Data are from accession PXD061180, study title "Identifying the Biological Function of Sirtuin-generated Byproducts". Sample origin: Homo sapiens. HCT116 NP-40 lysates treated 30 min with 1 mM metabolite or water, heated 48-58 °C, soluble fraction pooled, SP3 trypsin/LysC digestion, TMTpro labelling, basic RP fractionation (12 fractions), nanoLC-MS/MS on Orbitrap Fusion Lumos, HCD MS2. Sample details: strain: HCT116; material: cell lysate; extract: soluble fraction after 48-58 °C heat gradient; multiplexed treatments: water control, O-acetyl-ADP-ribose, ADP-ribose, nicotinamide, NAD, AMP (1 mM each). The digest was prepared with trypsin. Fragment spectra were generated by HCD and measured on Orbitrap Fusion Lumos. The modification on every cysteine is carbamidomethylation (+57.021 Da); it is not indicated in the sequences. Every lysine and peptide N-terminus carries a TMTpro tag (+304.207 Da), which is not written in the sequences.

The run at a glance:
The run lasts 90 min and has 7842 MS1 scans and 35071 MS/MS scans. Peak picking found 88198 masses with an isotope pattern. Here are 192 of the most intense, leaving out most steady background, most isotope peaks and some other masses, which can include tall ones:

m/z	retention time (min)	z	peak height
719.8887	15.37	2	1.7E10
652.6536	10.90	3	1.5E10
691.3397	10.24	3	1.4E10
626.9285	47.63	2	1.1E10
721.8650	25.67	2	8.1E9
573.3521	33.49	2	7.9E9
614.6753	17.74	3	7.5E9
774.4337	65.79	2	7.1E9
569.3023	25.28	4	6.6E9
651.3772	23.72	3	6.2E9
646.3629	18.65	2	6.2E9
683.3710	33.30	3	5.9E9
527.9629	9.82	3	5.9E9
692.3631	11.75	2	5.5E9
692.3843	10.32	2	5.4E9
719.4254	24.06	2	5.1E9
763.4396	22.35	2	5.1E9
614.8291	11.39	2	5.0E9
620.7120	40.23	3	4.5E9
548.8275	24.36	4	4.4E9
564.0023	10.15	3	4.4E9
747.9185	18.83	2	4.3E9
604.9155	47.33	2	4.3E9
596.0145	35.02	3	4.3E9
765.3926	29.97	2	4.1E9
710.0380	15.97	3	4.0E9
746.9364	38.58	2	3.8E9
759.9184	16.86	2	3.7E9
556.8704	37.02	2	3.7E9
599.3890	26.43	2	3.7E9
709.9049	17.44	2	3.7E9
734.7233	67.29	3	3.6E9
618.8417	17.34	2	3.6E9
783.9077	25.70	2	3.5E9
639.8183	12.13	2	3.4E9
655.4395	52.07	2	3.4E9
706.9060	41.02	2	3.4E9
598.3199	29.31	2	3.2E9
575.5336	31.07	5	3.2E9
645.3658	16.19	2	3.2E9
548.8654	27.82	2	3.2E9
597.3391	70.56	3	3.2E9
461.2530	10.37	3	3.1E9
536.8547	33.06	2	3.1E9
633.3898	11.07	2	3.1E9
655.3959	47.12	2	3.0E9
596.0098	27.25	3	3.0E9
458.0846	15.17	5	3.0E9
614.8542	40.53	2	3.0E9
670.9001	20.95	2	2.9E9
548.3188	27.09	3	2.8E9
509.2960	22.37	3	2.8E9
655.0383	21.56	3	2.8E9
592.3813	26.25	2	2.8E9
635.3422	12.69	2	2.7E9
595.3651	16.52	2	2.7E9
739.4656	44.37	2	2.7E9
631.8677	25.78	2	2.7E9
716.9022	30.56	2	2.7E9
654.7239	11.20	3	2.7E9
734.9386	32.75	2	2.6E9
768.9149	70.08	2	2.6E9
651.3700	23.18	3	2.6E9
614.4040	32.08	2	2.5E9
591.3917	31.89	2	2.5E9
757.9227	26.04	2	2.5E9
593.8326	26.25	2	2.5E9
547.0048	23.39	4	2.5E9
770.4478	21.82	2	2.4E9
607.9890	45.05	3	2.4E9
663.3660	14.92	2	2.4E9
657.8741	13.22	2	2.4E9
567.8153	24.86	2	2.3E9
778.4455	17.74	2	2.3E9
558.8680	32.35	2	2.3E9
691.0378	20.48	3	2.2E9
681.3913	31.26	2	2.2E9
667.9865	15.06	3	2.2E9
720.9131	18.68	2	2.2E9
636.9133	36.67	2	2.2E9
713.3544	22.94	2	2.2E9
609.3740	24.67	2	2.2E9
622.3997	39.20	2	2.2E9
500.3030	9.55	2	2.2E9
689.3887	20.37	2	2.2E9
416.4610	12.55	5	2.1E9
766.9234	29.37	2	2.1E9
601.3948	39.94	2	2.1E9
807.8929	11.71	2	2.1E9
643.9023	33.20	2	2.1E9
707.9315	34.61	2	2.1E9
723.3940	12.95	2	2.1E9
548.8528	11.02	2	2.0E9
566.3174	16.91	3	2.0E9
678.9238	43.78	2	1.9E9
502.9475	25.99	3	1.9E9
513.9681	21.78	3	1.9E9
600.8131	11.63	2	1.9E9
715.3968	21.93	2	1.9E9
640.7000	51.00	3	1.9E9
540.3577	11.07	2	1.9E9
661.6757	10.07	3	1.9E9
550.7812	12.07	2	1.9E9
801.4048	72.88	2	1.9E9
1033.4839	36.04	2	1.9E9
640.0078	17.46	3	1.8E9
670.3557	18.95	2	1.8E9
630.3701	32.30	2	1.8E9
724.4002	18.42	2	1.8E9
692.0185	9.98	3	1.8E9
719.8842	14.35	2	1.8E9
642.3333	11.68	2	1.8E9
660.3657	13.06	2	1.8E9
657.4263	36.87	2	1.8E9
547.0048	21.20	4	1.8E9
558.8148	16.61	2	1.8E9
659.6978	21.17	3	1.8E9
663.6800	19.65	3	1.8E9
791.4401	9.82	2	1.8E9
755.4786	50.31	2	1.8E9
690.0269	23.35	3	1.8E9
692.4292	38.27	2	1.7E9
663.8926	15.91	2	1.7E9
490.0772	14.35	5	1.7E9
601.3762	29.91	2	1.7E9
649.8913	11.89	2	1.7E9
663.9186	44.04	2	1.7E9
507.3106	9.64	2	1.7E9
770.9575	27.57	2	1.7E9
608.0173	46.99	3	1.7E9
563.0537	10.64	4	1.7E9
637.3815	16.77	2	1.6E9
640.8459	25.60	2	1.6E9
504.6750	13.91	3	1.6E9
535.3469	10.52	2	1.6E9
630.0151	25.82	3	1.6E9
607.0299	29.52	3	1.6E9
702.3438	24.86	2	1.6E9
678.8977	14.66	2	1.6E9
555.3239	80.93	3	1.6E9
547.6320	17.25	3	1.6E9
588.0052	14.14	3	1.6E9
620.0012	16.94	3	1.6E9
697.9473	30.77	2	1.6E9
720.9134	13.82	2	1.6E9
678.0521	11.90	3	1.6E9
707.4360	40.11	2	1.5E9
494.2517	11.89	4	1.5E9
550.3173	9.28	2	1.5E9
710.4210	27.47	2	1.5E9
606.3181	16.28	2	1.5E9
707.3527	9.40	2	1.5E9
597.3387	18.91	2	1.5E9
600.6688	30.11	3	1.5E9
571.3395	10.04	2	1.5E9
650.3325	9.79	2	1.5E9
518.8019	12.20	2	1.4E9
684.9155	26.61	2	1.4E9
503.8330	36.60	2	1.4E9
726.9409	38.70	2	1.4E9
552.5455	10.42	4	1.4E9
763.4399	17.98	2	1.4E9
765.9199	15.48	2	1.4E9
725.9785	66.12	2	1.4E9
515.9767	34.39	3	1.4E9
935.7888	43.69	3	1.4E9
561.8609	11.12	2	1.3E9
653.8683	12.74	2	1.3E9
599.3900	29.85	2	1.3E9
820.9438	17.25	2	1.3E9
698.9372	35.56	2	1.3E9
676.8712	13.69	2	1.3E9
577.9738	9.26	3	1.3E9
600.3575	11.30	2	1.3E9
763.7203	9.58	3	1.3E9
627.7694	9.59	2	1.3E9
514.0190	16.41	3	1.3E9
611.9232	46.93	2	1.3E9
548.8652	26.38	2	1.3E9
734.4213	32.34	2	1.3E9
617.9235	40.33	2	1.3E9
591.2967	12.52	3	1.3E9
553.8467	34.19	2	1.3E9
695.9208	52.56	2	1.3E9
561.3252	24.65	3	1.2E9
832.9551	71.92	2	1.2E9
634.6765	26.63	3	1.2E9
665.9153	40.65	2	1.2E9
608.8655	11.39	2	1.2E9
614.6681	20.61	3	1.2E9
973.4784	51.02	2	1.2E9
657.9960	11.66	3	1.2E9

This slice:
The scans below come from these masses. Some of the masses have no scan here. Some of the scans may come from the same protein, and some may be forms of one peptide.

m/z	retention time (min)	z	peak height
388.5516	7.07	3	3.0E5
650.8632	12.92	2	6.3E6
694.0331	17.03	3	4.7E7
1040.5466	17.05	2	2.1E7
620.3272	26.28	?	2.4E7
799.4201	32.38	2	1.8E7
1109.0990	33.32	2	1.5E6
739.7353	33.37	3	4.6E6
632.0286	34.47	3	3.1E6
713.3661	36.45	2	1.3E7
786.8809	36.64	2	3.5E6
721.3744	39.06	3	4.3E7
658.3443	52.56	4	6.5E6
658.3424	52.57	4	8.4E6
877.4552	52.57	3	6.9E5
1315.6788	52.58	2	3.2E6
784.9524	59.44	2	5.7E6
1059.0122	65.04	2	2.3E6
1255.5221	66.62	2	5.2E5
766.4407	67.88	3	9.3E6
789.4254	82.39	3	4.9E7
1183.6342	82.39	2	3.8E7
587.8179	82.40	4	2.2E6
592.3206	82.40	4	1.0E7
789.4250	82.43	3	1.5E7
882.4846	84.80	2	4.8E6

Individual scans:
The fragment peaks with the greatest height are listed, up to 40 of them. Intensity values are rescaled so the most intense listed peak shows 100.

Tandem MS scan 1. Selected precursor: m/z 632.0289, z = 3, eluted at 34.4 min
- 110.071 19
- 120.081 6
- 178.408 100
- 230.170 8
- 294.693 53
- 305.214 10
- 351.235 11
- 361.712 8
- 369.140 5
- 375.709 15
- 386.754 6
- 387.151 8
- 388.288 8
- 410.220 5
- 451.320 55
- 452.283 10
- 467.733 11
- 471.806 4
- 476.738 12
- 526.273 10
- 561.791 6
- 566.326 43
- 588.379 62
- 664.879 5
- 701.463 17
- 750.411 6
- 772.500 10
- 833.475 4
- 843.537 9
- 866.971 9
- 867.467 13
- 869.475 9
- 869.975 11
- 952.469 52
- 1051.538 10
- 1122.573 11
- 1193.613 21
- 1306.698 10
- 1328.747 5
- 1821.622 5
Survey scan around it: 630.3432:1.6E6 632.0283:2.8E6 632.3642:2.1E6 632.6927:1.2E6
Possible sequences:
1) FNPSSDVAALHK (99%)
Labelled peaks:
- 110.071 19 immonium H
- 120.081 6 immonium F
- 178.408 100 none
- 230.170 8 none
- 294.693 53 y2++
- 305.214 10 intact tag
- 351.235 11 y3++
- 361.712 8 none
- 369.140 5 none
- 375.709 15 none
- 386.754 6 y4++
- 387.151 8 int(PSSD)
- 388.288 8 none
- 410.220 5 none
- 451.320 55 y1+
- 452.283 10 b1+
- 467.733 11 none
- 471.806 4 y6++
- 476.738 12 none
- 526.273 10 none
- 561.791 6 none
- 566.326 43 b2+
- 588.379 62 y2+
- 664.879 5 y10++
- 701.463 17 y3+
- 750.411 6 b4+
- 772.500 10 y4+
- 833.475 4 none
- 843.537 9 y5+
- 866.971 9 none
- 867.467 13 none
- 869.475 9 none
- 869.975 11 none
- 952.469 52 b6+
- 1051.538 10 b7+
- 1122.573 11 b8+
- 1193.613 21 b9+
- 1306.698 10 b10+
- 1328.747 5 y10+
- 1821.622 5 none

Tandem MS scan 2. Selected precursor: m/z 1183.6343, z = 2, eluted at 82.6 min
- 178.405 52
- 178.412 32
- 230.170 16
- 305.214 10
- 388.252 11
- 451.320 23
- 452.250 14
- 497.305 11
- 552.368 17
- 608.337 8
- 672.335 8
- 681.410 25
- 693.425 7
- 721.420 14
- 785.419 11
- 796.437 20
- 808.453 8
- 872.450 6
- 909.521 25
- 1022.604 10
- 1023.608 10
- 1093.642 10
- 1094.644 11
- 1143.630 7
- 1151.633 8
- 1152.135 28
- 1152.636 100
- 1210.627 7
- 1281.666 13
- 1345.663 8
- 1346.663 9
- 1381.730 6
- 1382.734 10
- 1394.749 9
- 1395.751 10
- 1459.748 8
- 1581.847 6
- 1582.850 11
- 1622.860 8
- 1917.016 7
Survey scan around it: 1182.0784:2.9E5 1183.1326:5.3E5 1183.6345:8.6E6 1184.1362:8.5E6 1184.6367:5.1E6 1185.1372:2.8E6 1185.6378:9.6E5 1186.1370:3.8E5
Possible sequences:
1) M[Oxidation]YGISLCQAILDETK (99%)
Labelled peaks:
- 178.405 52 none
- 178.412 32 none
- 230.170 16 none
- 305.214 10 intact tag
- 388.252 11 none
- 451.320 23 y1+
- 452.250 14 b1+
- 497.305 11 none
- 552.368 17 y2+
- 608.337 8 b3-CH4SO+
- 672.335 8 b3+
- 681.410 25 y3+
- 693.425 7 none
- 721.420 14 b4-CH4SO+
- 785.419 11 b4+
- 796.437 20 y4+
- 808.453 8 b5-CH4SO+
- 872.450 6 b5+
- 909.521 25 y5+
- 1022.604 10 y6+
- 1023.608 10 y6+ 13C
- 1093.642 10 y7+
- 1094.644 11 y7+ 13C
- 1143.630 7 none
- 1151.633 8 p-CH4SO++
- 1152.135 28 none
- 1152.636 100 none
- 1210.627 7 none
- 1281.666 13 none
- 1345.663 8 none
- 1346.663 9 none
- 1381.730 6 y9+
- 1382.734 10 y9+ 13C
- 1394.749 9 none
- 1395.751 10 none
- 1459.748 8 none
- 1581.847 6 y11+
- 1582.850 11 y11+ 13C
- 1622.860 8 none
- 1917.016 7 none

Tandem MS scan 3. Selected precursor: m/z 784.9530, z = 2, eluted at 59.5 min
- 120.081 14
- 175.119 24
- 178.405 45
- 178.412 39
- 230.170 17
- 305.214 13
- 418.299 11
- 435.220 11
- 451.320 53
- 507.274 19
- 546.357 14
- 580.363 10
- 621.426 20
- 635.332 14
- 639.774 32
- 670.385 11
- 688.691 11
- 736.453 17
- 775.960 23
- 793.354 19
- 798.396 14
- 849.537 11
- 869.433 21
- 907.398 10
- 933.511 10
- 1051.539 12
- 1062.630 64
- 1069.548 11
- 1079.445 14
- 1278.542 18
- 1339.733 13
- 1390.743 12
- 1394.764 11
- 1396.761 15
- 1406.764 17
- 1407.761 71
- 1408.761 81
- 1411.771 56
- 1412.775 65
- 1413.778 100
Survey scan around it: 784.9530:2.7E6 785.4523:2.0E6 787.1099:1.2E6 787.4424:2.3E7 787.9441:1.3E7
Possible sequences:
1) SDQYAISLIVR (99%)
Labelled peaks:
- 120.081 14 none
- 175.119 24 y1+
- 178.405 45 none
- 178.412 39 none
- 230.170 17 none
- 305.214 13 intact tag
- 418.299 11 none
- 435.220 11 none
- 451.320 53 none
- 507.274 19 b2+
- 546.357 14 none
- 580.363 10 none
- 621.426 20 none
- 635.332 14 b3+
- 639.774 32 none
- 670.385 11 none
- 688.691 11 none
- 736.453 17 none
- 775.960 23 none
- 793.354 19 none
- 798.396 14 b4+
- 849.537 11 none
- 869.433 21 b5+
- 907.398 10 none
- 933.511 10 none
- 1051.539 12 b7-H2O+
- 1062.630 64 y9+
- 1069.548 11 b7+
- 1079.445 14 none
- 1278.542 18 none
- 1339.733 13 none
- 1390.743 12 none
- 1394.764 11 none
- 1396.761 15 none
- 1406.764 17 none
- 1407.761 71 none
- 1408.761 81 none
- 1411.771 56 none
- 1412.775 65 none
- 1413.778 100 none

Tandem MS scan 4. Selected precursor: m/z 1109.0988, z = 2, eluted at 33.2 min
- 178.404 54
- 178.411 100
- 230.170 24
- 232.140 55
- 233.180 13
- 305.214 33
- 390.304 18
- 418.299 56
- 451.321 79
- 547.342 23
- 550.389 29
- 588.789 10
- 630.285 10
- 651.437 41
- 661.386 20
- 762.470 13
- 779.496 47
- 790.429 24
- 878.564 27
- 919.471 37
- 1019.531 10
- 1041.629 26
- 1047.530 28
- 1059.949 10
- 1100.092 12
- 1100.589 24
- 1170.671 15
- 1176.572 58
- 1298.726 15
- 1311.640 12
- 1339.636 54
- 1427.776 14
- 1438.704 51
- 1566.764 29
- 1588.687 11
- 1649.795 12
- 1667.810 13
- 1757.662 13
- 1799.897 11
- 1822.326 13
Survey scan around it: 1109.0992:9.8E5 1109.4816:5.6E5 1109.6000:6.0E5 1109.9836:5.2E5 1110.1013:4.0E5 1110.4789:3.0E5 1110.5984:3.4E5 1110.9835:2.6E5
Possible sequences:
1) IENEEQEYVQTVK (99%)
Labelled peaks:
- 178.404 54 none
- 178.411 100 none
- 230.170 24 none
- 232.140 55 none
- 233.180 13 none
- 305.214 33 intact tag
- 390.304 18 a1+
- 418.299 56 b1+
- 451.321 79 y1+
- 547.342 23 b2+
- 550.389 29 y2+
- 588.789 10 none
- 630.285 10 none
- 651.437 41 y3+
- 661.386 20 b3+
- 762.470 13 y4-NH3+
- 779.496 47 y4+
- 790.429 24 b4+
- 878.564 27 y5+
- 919.471 37 b5+
- 1019.531 10 a6+
- 1041.629 26 y6+
- 1047.530 28 b6+
- 1059.949 10 none
- 1100.092 12 p-H2O++
- 1100.589 24 p-NH3++
- 1170.671 15 y7+
- 1176.572 58 b7+
- 1298.726 15 y8+
- 1311.640 12 a8+
- 1339.636 54 b8+
- 1427.776 14 y9+
- 1438.704 51 b9+
- 1566.764 29 b10+
- 1588.687 11 none
- 1649.795 12 b11-H2O+
- 1667.810 13 b11+
- 1757.662 13 none
- 1799.897 11 y12+
- 1822.326 13 none

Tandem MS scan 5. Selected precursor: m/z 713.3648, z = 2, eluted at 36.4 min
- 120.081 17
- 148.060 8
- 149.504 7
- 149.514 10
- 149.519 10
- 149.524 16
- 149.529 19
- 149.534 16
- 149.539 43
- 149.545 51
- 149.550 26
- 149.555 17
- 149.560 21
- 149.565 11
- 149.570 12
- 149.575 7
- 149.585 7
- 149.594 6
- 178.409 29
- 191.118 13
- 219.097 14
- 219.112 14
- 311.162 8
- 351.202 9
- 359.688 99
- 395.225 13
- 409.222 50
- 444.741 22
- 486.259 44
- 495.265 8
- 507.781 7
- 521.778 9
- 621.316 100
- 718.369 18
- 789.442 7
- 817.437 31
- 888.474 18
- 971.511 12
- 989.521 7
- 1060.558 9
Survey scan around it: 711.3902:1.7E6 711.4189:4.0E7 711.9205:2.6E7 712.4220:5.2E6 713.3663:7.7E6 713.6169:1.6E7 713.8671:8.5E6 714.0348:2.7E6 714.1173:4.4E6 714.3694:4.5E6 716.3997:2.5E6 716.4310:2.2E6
Possible sequences:
1) SNDPVATAFAE (99%)
Labelled peaks:
- 120.081 17 immonium F
- 148.060 8 y1+
- 149.504 7 none
- 149.514 10 none
- 149.519 10 none
- 149.524 16 none
- 149.529 19 none
- 149.534 16 none
- 149.539 43 none
- 149.545 51 none
- 149.550 26 none
- 149.555 17 none
- 149.560 21 none
- 149.565 11 none
- 149.570 12 none
- 149.575 7 none
- 149.585 7 none
- 149.594 6 none
- 178.409 29 none
- 191.118 13 none
- 219.097 14 y2+
- 219.112 14 none
- 311.162 8 none
- 351.202 9 none
- 359.688 99 none
- 395.225 13 none
- 409.222 50 none
- 444.741 22 none
- 486.259 44 none
- 495.265 8 none
- 507.781 7 none
- 521.778 9 none
- 621.316 100 b3+
- 718.369 18 b4+
- 789.442 7 a5+
- 817.437 31 b5+
- 888.474 18 b6+
- 971.511 12 b7-H2O+
- 989.521 7 b7+
- 1060.558 9 b8+

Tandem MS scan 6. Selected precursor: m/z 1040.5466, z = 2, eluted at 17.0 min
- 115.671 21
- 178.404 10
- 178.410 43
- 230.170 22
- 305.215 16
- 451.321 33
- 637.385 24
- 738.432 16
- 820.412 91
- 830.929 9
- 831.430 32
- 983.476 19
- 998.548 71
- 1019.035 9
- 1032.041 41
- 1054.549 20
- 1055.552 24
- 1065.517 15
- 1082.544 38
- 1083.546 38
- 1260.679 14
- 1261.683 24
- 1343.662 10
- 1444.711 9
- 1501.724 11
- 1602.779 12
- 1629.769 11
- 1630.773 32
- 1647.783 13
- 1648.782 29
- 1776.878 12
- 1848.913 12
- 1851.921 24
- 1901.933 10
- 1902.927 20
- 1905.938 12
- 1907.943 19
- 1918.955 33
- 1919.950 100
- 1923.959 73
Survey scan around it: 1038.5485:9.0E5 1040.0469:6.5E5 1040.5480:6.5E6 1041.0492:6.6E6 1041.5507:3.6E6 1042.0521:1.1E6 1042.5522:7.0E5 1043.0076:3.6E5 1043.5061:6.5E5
Possible sequences:
1) DREDYVPYTGEK (99%)
Labelled peaks:
- 115.671 21 none
- 178.404 10 none
- 178.410 43 none
- 230.170 22 none
- 305.215 16 intact tag
- 451.321 33 y1+
- 637.385 24 y3+
- 738.432 16 y4+
- 820.412 91 b4+
- 830.929 9 y11++
- 831.430 32 none
- 983.476 19 b5+
- 998.548 71 y6+
- 1019.035 9 none
- 1032.041 41 p-NH3++
- 1054.549 20 a6+
- 1055.552 24 a6+ 13C
- 1065.517 15 b6-NH3+
- 1082.544 38 b6+
- 1083.546 38 b6+ 13C
- 1260.679 14 y8+
- 1261.683 24 none
- 1343.662 10 none
- 1444.711 9 none
- 1501.724 11 none
- 1602.779 12 none
- 1629.769 11 b11+
- 1630.773 32 none
- 1647.783 13 none
- 1648.782 29 none
- 1776.878 12 none
- 1848.913 12 none
- 1851.921 24 none
- 1901.933 10 none
- 1902.927 20 none
- 1905.938 12 none
- 1907.943 19 none
- 1918.955 33 none
- 1919.950 100 none
- 1923.959 73 none

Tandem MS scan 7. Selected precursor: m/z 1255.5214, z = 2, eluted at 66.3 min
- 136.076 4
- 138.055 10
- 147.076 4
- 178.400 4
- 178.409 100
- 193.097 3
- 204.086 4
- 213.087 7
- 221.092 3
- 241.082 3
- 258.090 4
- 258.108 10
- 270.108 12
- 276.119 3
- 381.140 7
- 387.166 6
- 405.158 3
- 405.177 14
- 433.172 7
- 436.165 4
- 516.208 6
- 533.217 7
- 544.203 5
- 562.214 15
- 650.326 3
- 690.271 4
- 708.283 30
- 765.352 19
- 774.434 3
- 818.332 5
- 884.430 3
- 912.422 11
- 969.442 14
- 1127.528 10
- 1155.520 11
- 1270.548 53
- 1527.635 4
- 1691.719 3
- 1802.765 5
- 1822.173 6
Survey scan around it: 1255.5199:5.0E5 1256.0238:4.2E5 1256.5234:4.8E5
Possible sequences:
1) GCQDFGWDPCFQPDGYEQ (99%)
Labelled peaks:
- 136.076 4 immonium Y
- 138.055 10 none
- 147.076 4 y1+
- 178.400 4 none
- 178.409 100 none
- 193.097 3 int(GY-CO)
- 204.086 4 none
- 213.087 7 int(DP)
- 221.092 3 int(GY)
- 241.082 3 none
- 258.090 4 int(PC)
- 258.108 10 y2-H2O+
- 270.108 12 int(PDG)
- 276.119 3 y2+
- 381.140 7 none
- 387.166 6 none
- 405.158 3 int(PCF)
- 405.177 14 none
- 433.172 7 int(PDGY)
- 436.165 4 int(CFQ)
- 516.208 6 none
- 533.217 7 int(PCFQ)
- 544.203 5 none
- 562.214 15 int(PDGYE)
- 650.326 3 b3+
- 690.271 4 y6-H2O+
- 708.283 30 y6+
- 765.352 19 b4+
- 774.434 3 none
- 818.332 5 y7-H2O+
- 884.430 3 a5+
- 912.422 11 b5+
- 969.442 14 b6+
- 1127.528 10 a7+
- 1155.520 11 b7+
- 1270.548 53 b8+
- 1527.635 4 b10+
- 1691.719 3 none
- 1802.765 5 b12+
- 1822.173 6 none

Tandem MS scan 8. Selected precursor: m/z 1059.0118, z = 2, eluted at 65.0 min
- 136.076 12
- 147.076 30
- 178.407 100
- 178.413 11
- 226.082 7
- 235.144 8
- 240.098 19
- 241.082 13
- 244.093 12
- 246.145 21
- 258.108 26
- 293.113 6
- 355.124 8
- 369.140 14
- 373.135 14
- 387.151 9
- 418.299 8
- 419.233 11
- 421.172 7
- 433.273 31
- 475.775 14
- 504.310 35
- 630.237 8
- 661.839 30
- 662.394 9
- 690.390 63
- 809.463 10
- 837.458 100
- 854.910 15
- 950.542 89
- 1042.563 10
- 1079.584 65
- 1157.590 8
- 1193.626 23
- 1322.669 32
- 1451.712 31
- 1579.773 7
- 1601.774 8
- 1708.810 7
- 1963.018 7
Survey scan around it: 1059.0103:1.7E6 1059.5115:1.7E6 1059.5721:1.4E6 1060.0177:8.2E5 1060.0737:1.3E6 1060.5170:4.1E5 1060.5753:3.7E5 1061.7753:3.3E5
Possible sequences:
1) QAWFIENEEQEYVQ (99%)
Labelled peaks:
- 136.076 12 immonium Y
- 147.076 30 y1+
- 178.407 100 none
- 178.413 11 none
- 226.082 7 int(EN-H2O)
- 235.144 8 none
- 240.098 19 int(EQ-H2O)
- 241.082 13 none
- 244.093 12 int(EN)
- 246.145 21 y2+
- 258.108 26 int(EQ)
- 293.113 6 int(EY)
- 355.124 8 int(ENE-H2O)
- 369.140 14 int(EEQ-H2O)
- 373.135 14 int(ENE)
- 387.151 9 int(EEQ)
- 418.299 8 none
- 419.233 11 none
- 421.172 7 int(QEY)
- 433.273 31 b1+
- 475.775 14 none
- 504.310 35 b2+
- 630.237 8 none
- 661.839 30 none
- 662.394 9 a3+
- 690.390 63 b3+
- 809.463 10 a4+
- 837.458 100 b4+
- 854.910 15 none
- 950.542 89 b5+
- 1042.563 10 none
- 1079.584 65 b6+
- 1157.590 8 none
- 1193.626 23 b7+
- 1322.669 32 b8+
- 1451.712 31 b9+
- 1579.773 7 b10+
- 1601.774 8 none
- 1708.810 7 b11+
- 1963.018 7 none

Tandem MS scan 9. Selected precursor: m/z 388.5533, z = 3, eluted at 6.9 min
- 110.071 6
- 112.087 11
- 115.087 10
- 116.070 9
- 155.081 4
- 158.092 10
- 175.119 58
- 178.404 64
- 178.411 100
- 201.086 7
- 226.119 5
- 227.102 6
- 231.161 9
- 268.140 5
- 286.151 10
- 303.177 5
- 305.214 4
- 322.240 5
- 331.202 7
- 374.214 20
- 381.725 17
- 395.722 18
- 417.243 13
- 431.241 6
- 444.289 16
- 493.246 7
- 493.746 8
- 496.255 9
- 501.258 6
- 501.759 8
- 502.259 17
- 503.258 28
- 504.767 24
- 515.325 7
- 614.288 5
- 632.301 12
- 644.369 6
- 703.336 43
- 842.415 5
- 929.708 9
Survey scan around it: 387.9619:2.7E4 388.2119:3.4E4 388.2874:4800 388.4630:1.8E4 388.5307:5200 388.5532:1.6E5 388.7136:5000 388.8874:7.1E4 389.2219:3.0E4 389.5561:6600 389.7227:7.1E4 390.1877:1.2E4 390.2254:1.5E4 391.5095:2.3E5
Possible sequences:
1) RAEEAQR (99%)
Labelled peaks:
- 110.071 6 none
- 112.087 11 immonium R-NH3
- 115.087 10 none
- 116.070 9 none
- 155.081 4 none
- 158.092 10 y1-NH3+
- 175.119 58 y1+
- 178.404 64 none
- 178.411 100 none
- 201.086 7 none
- 226.119 5 none
- 227.102 6 none
- 231.161 9 b1++
- 268.140 5 none
- 286.151 10 y2-NH3+
- 303.177 5 y2+
- 305.214 4 intact tag
- 322.240 5 none
- 331.202 7 b3++
- 374.214 20 y3+
- 381.725 17 none
- 395.722 18 b4++
- 417.243 13 none
- 431.241 6 b5++
- 444.289 16 none
- 493.246 7 none
- 493.746 8 none
- 496.255 9 none
- 501.258 6 none
- 501.759 8 none
- 502.259 17 none
- 503.258 28 y4+
- 504.767 24 none
- 515.325 7 b2-NH3+
- 614.288 5 y5-H2O+
- 632.301 12 y5+
- 644.369 6 b3-NH3+
- 703.336 43 y6+
- 842.415 5 none
- 929.708 9 none

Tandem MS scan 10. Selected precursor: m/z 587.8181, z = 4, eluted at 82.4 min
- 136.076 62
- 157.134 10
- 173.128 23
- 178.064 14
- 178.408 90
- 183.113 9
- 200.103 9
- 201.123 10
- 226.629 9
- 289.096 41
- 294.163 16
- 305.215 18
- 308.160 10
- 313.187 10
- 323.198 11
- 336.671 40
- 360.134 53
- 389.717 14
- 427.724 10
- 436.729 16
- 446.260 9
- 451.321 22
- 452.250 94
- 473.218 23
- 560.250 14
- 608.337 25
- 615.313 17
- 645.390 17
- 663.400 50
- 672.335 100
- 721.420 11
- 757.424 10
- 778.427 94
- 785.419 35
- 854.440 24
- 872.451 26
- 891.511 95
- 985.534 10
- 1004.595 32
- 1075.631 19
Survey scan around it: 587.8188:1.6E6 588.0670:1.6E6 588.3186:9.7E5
Relative to scan 2, this peptide measures about 18.01 Da lighter. Recurring here: scan 2's b1+, b3+, b4+, b5+ and y1+. Moved by the same mass: that scan's y3+ to 663.400, y4+ to 778.427, y5+ to 891.511, y6+ to 1004.595, y7+ to 1075.631.
Possible sequences:
1) M[Oxidation]YGISLCQAILDET[Dehydrated]K (60%)
2) M[Oxidation]YGISLCQAILDE[Dehydrated]TK (30%)
Too few site-determining ions to place the modification firmly.
Labelled peaks under the best match:
- 136.076 62 immonium Y
- 157.134 10 none
- 173.128 23 int(IS-CO)
- 178.064 14 none
- 178.408 90 none
- 183.113 9 int(IS-H2O)
- 200.103 9 int(QA)
- 201.123 10 int(IS)
- 226.629 9 none
- 289.096 41 int(CQ)
- 294.163 16 none
- 305.215 18 intact tag
- 308.160 10 none
- 313.187 10 int(QAI)
- 323.198 11 y3-H2O++
- 336.671 40 none
- 360.134 53 int(CQA)
- 389.717 14 y4++
- 427.724 10 none
- 436.729 16 none
- 446.260 9 y5++
- 451.321 22 y1+
- 452.250 94 b1+
- 473.218 23 int(LCQA)
- 560.250 14 none
- 608.337 25 b3-CH4SO+
- 615.313 17 b2+
- 645.390 17 y3-H2O+
- 663.400 50 y3+
- 672.335 100 b3+
- 721.420 11 b4-CH4SO+
- 757.424 10 a4+
- 778.427 94 y4+
- 785.419 35 b4+
- 854.440 24 b5-H2O+
- 872.451 26 b5+
- 891.511 95 y5+
- 985.534 10 b6+
- 1004.595 32 y6+
- 1075.631 19 y7+

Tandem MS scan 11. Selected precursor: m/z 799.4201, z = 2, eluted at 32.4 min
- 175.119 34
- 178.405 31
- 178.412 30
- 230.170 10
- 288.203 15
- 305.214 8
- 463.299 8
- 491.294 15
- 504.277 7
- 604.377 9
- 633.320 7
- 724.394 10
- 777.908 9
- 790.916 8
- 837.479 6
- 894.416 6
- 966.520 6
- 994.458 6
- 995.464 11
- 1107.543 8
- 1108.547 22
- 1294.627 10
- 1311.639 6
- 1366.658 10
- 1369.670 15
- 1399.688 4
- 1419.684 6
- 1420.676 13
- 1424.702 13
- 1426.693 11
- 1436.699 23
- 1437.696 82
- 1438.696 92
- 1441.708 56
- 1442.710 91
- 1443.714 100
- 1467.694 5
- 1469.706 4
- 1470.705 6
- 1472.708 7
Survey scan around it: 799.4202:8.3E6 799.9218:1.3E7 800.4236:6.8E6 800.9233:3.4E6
Possible sequences:
1) WLTSQTCEIR (90%)
Labelled peaks:
- 175.119 34 y1+
- 178.405 31 none
- 178.412 30 none
- 230.170 10 none
- 288.203 15 y2+
- 305.214 8 intact tag
- 463.299 8 a1+
- 491.294 15 b1+
- 504.277 7 none
- 604.377 9 b2+
- 633.320 7 none
- 724.394 10 none
- 777.908 9 none
- 790.916 8 none
- 837.479 6 none
- 894.416 6 none
- 966.520 6 none
- 994.458 6 y8+
- 995.464 11 none
- 1107.543 8 y9+
- 1108.547 22 none
- 1294.627 10 none
- 1311.639 6 none
- 1366.658 10 none
- 1369.670 15 none
- 1399.688 4 none
- 1419.684 6 none
- 1420.676 13 none
- 1424.702 13 none
- 1426.693 11 none
- 1436.699 23 none
- 1437.696 82 none
- 1438.696 92 none
- 1441.708 56 none
- 1442.710 91 none
- 1443.714 100 none
- 1467.694 5 none
- 1469.706 4 none
- 1470.705 6 none
- 1472.708 7 none

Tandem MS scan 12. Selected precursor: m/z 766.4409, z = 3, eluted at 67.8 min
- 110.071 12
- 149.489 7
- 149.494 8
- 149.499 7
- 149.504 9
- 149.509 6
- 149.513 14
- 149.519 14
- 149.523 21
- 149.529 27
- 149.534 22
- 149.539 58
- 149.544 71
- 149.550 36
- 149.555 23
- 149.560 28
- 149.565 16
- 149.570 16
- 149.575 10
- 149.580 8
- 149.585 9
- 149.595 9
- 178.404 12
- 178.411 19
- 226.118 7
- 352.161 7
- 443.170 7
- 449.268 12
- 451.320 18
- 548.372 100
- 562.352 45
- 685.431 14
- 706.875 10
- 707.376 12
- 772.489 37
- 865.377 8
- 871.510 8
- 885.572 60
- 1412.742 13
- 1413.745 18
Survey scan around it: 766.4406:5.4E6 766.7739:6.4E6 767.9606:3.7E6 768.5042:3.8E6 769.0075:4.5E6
Possible sequences:
1) GSLPILPQGCVWHPK (99%)
Labelled peaks:
- 110.071 12 immonium H
- 149.489 7 none
- 149.494 8 none
- 149.499 7 none
- 149.504 9 none
- 149.509 6 none
- 149.513 14 none
- 149.519 14 none
- 149.523 21 none
- 149.529 27 none
- 149.534 22 none
- 149.539 58 none
- 149.544 71 none
- 149.550 36 none
- 149.555 23 none
- 149.560 28 none
- 149.565 16 none
- 149.570 16 none
- 149.575 10 none
- 149.580 8 none
- 149.585 9 none
- 149.595 9 none
- 178.404 12 none
- 178.411 19 none
- 226.118 7 none
- 352.161 7 none
- 443.170 7 int(PQGC)
- 449.268 12 b2+
- 451.320 18 y1+
- 548.372 100 y2+
- 562.352 45 b3+
- 685.431 14 y3+
- 706.875 10 y9++
- 707.376 12 y9++ 13C
- 772.489 37 b5+
- 865.377 8 none
- 871.510 8 y4+
- 885.572 60 b6+
- 1412.742 13 y9+
- 1413.745 18 y9+ 13C

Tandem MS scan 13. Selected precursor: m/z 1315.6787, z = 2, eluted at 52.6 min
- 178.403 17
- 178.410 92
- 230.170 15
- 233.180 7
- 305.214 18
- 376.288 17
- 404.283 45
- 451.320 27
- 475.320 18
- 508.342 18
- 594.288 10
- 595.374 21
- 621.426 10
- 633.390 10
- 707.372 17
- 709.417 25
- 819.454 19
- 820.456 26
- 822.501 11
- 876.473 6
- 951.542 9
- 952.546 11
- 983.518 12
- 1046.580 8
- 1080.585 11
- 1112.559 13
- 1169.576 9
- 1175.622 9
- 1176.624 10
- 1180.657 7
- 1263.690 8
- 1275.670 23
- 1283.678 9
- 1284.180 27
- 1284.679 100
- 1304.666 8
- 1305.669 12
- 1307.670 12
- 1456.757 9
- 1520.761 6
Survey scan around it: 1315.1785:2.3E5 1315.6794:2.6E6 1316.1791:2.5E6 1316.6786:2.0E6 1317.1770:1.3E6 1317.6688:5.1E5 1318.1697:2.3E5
Possible sequences:
1) VAGTGEGGLEEM[Oxidation]VEELNSGK (99%)
Labelled peaks:
- 178.403 17 none
- 178.410 92 none
- 230.170 15 none
- 233.180 7 none
- 305.214 18 intact tag
- 376.288 17 a1+
- 404.283 45 b1+
- 451.320 27 y1+
- 475.320 18 b2+
- 508.342 18 y2+
- 594.288 10 none
- 595.374 21 y3+
- 621.426 10 none
- 633.390 10 b4+
- 707.372 17 none
- 709.417 25 y4+
- 819.454 19 b6+
- 820.456 26 none
- 822.501 11 y5+
- 876.473 6 b7+
- 951.542 9 y6+
- 952.546 11 y6+ 13C
- 983.518 12 none
- 1046.580 8 b9+
- 1080.585 11 y7+
- 1112.559 13 none
- 1169.576 9 none
- 1175.622 9 b10+
- 1176.624 10 b10+ 13C
- 1180.657 7 none
- 1263.690 8 none
- 1275.670 23 none
- 1283.678 9 p-CH4SO++
- 1284.180 27 none
- 1284.679 100 none
- 1304.666 8 b11+
- 1305.669 12 b11+ 13C
- 1307.670 12 none
- 1456.757 9 none
- 1520.761 6 none

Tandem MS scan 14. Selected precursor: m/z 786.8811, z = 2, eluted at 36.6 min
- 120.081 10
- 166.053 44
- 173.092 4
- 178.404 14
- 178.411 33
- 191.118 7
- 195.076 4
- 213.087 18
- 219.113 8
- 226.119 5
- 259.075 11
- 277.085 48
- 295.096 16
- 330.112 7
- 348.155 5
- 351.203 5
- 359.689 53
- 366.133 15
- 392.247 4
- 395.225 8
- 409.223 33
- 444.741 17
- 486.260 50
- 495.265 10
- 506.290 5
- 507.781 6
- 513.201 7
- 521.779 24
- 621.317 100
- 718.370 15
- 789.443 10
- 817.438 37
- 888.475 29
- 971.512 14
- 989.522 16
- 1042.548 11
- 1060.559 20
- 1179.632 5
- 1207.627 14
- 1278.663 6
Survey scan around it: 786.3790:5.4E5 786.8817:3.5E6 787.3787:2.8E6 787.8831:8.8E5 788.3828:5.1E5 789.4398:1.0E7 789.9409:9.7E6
Compared with scan 5, the neutral mass is about 147.03 Da heavier. Shared peaks include that scan's b3+, b4+, b5+, b6+, b7+ and b8+. Shifted by that mass: scan 5's y1+ to 295.096 (y2+ here), y2+ to 366.133 (y3+ here).
Possible sequences:
1) SNDPVATAFAEM[Oxidation] (99%)
Labelled peaks:
- 120.081 10 immonium F
- 166.053 44 y1+
- 173.092 4 int(AT)
- 178.404 14 none
- 178.411 33 none
- 191.118 7 int(AF-CO)
- 195.076 4 none
- 213.087 18 int(DP)
- 219.113 8 int(AF)
- 226.119 5 none
- 259.075 11 none
- 277.085 48 y2-H2O+
- 295.096 16 y2+
- 330.112 7 none
- 348.155 5 int(FAE)
- 351.203 5 none
- 359.689 53 none
- 366.133 15 y3+
- 392.247 4 b1+
- 395.225 8 none
- 409.223 33 none
- 444.741 17 none
- 486.260 50 none
- 495.265 10 none
- 506.290 5 b2+
- 507.781 6 none
- 513.201 7 y4+
- 521.779 24 none
- 621.317 100 b3+
- 718.370 15 b4+
- 789.443 10 a5+
- 817.438 37 b5+
- 888.475 29 b6+
- 971.512 14 b7-H2O+
- 989.522 16 b7+
- 1042.548 11 b8-H2O+
- 1060.559 20 b8+
- 1179.632 5 a9+
- 1207.627 14 b9+
- 1278.663 6 b10+

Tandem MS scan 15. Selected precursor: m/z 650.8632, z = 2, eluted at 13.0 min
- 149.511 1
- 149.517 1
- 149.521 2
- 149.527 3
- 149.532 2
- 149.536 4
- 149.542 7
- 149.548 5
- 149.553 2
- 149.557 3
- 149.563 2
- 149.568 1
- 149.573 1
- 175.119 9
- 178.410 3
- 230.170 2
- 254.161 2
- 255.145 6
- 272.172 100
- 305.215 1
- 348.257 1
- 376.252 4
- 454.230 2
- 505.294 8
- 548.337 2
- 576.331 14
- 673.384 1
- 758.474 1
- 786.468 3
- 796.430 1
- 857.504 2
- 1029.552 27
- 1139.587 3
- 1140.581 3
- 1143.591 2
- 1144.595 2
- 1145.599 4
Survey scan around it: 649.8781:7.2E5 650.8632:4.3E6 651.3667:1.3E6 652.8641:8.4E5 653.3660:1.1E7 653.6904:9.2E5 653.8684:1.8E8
Possible sequences:
1) AEAPLAGDPR (99%)
Labelled peaks:
- 149.511 1 none
- 149.517 1 none
- 149.521 2 none
- 149.527 3 none
- 149.532 2 none
- 149.536 4 none
- 149.542 7 none
- 149.548 5 none
- 149.553 2 none
- 149.557 3 none
- 149.563 2 none
- 149.568 1 none
- 149.573 1 none
- 175.119 9 y1+
- 178.410 3 none
- 230.170 2 none
- 254.161 2 y2-H2O+
- 255.145 6 y2-NH3+
- 272.172 100 y2+
- 305.215 1 intact tag
- 348.257 1 a1+
- 376.252 4 b1+
- 454.230 2 int(PLAGD)
- 505.294 8 b2+
- 548.337 2 a3+
- 576.331 14 b3+
- 673.384 1 b4+
- 758.474 1 a5+
- 786.468 3 b5+
- 796.430 1 y8+
- 857.504 2 b6+
- 1029.552 27 b8+
- 1139.587 3 none
- 1140.581 3 none
- 1143.591 2 none
- 1144.595 2 none
- 1145.599 4 none

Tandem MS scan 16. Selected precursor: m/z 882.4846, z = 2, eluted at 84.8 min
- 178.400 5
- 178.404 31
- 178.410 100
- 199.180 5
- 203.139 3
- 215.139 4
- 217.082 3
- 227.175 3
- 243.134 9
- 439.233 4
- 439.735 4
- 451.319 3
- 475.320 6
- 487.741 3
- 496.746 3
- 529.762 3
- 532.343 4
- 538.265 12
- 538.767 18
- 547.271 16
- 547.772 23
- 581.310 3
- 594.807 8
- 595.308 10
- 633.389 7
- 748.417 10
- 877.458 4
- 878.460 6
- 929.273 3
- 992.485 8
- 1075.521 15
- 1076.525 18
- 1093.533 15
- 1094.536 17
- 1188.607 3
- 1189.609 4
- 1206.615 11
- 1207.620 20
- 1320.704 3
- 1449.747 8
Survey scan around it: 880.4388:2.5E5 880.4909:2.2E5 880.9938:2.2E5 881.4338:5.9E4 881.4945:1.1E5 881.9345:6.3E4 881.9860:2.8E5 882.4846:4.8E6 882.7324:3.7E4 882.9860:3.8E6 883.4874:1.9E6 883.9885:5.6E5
Possible sequences:
1) GLGTDEDTLIEILA (99%)
Labelled peaks:
- 178.400 5 none
- 178.404 31 none
- 178.410 100 none
- 199.180 5 none
- 203.139 3 y2+
- 215.139 4 none
- 217.082 3 none
- 227.175 3 none
- 243.134 9 none
- 439.233 4 none
- 439.735 4 none
- 451.319 3 none
- 475.320 6 b2+
- 487.741 3 none
- 496.746 3 none
- 529.762 3 none
- 532.343 4 b3+
- 538.265 12 none
- 538.767 18 none
- 547.271 16 none
- 547.772 23 none
- 581.310 3 none
- 594.807 8 none
- 595.308 10 none
- 633.389 7 b4+
- 748.417 10 b5+
- 877.458 4 b6+
- 878.460 6 none
- 929.273 3 none
- 992.485 8 b7+
- 1075.521 15 b8-H2O+
- 1076.525 18 b8-H2O+ 13C
- 1093.533 15 b8+
- 1094.536 17 b8+ 13C
- 1188.607 3 b9-H2O+
- 1189.609 4 b9-H2O+ 13C
- 1206.615 11 b9+
- 1207.620 20 none
- 1320.704 3 none
- 1449.747 8 none

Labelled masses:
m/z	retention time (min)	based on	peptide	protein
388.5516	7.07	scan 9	RAEEAQR	DBNL
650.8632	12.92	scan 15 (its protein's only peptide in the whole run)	AEAPLAGDPR	SGPP1 (rests on one peptide)
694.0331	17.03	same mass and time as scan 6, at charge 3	DREDYVPYTGEK	TMOD3
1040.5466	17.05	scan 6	DREDYVPYTGEK	TMOD3
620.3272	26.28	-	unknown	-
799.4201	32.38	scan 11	WLTSQTCEIR	WDCP
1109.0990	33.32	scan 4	IENEEQEYVQTVK	ANXA1
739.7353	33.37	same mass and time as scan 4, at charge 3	IENEEQEYVQTVK	ANXA1
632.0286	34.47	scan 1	FNPSSDVAALHK	ANXA1
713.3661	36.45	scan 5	SNDPVATAFAE	TMOD3
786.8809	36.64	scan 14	SNDPVATAFAEM[Oxidation]	TMOD3
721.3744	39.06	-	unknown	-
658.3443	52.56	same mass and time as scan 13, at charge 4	VAGTGEGGLEEM[Oxidation]VEELNSGK	DBNL
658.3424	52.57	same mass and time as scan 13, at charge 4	VAGTGEGGLEEM[Oxidation]VEELNSGK	DBNL
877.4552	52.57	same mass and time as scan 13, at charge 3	VAGTGEGGLEEM[Oxidation]VEELNSGK	DBNL
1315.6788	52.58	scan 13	VAGTGEGGLEEM[Oxidation]VEELNSGK	DBNL
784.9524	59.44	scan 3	SDQYAISLIVR	WDCP
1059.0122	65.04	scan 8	QAWFIENEEQEYVQ	ANXA1
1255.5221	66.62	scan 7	GCQDFGWDPCFQPDGYEQ	ITPA
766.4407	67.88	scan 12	GSLPILPQGCVWHPK	WDCP
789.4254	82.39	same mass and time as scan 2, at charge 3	M[Oxidation]YGISLCQAILDETK	ANXA1
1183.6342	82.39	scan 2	M[Oxidation]YGISLCQAILDETK	ANXA1
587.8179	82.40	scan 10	M[Oxidation]YGISLCQAILDET[Dehydrated]K (site uncertain)	ANXA1
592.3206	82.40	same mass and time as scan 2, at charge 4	M[Oxidation]YGISLCQAILDETK	ANXA1
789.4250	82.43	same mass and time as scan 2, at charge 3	M[Oxidation]YGISLCQAILDETK	ANXA1
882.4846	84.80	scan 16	GLGTDEDTLIEILA	ANXA1

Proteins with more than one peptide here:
- Scans 1, 2, 4, 8, 10 and 16: 5 peptides of Annexin A1 (ANXA1, P04083). These scans cover residues 10-26, 42-53, 129-142 and 318-332 of its 346 residues.
- Scans 3, 11 and 12: 3 peptides of WD repeat and coiled-coil-containing protein (WDCP, Q9H6R7). These scans cover residues 100-124 and 419-429 of its 721 residues.
- Scans 5, 6 and 14: 3 peptides of Tropomodulin-3 (TMOD3, Q9NYL9). These scans cover residues 82-93 and 239-250 of its 352 residues.
- Scans 9 and 13: 2 peptides of Drebrin-like protein (DBNL, Q9UJU6). These scans cover residues 42-61 and 197-203 of its 430 residues.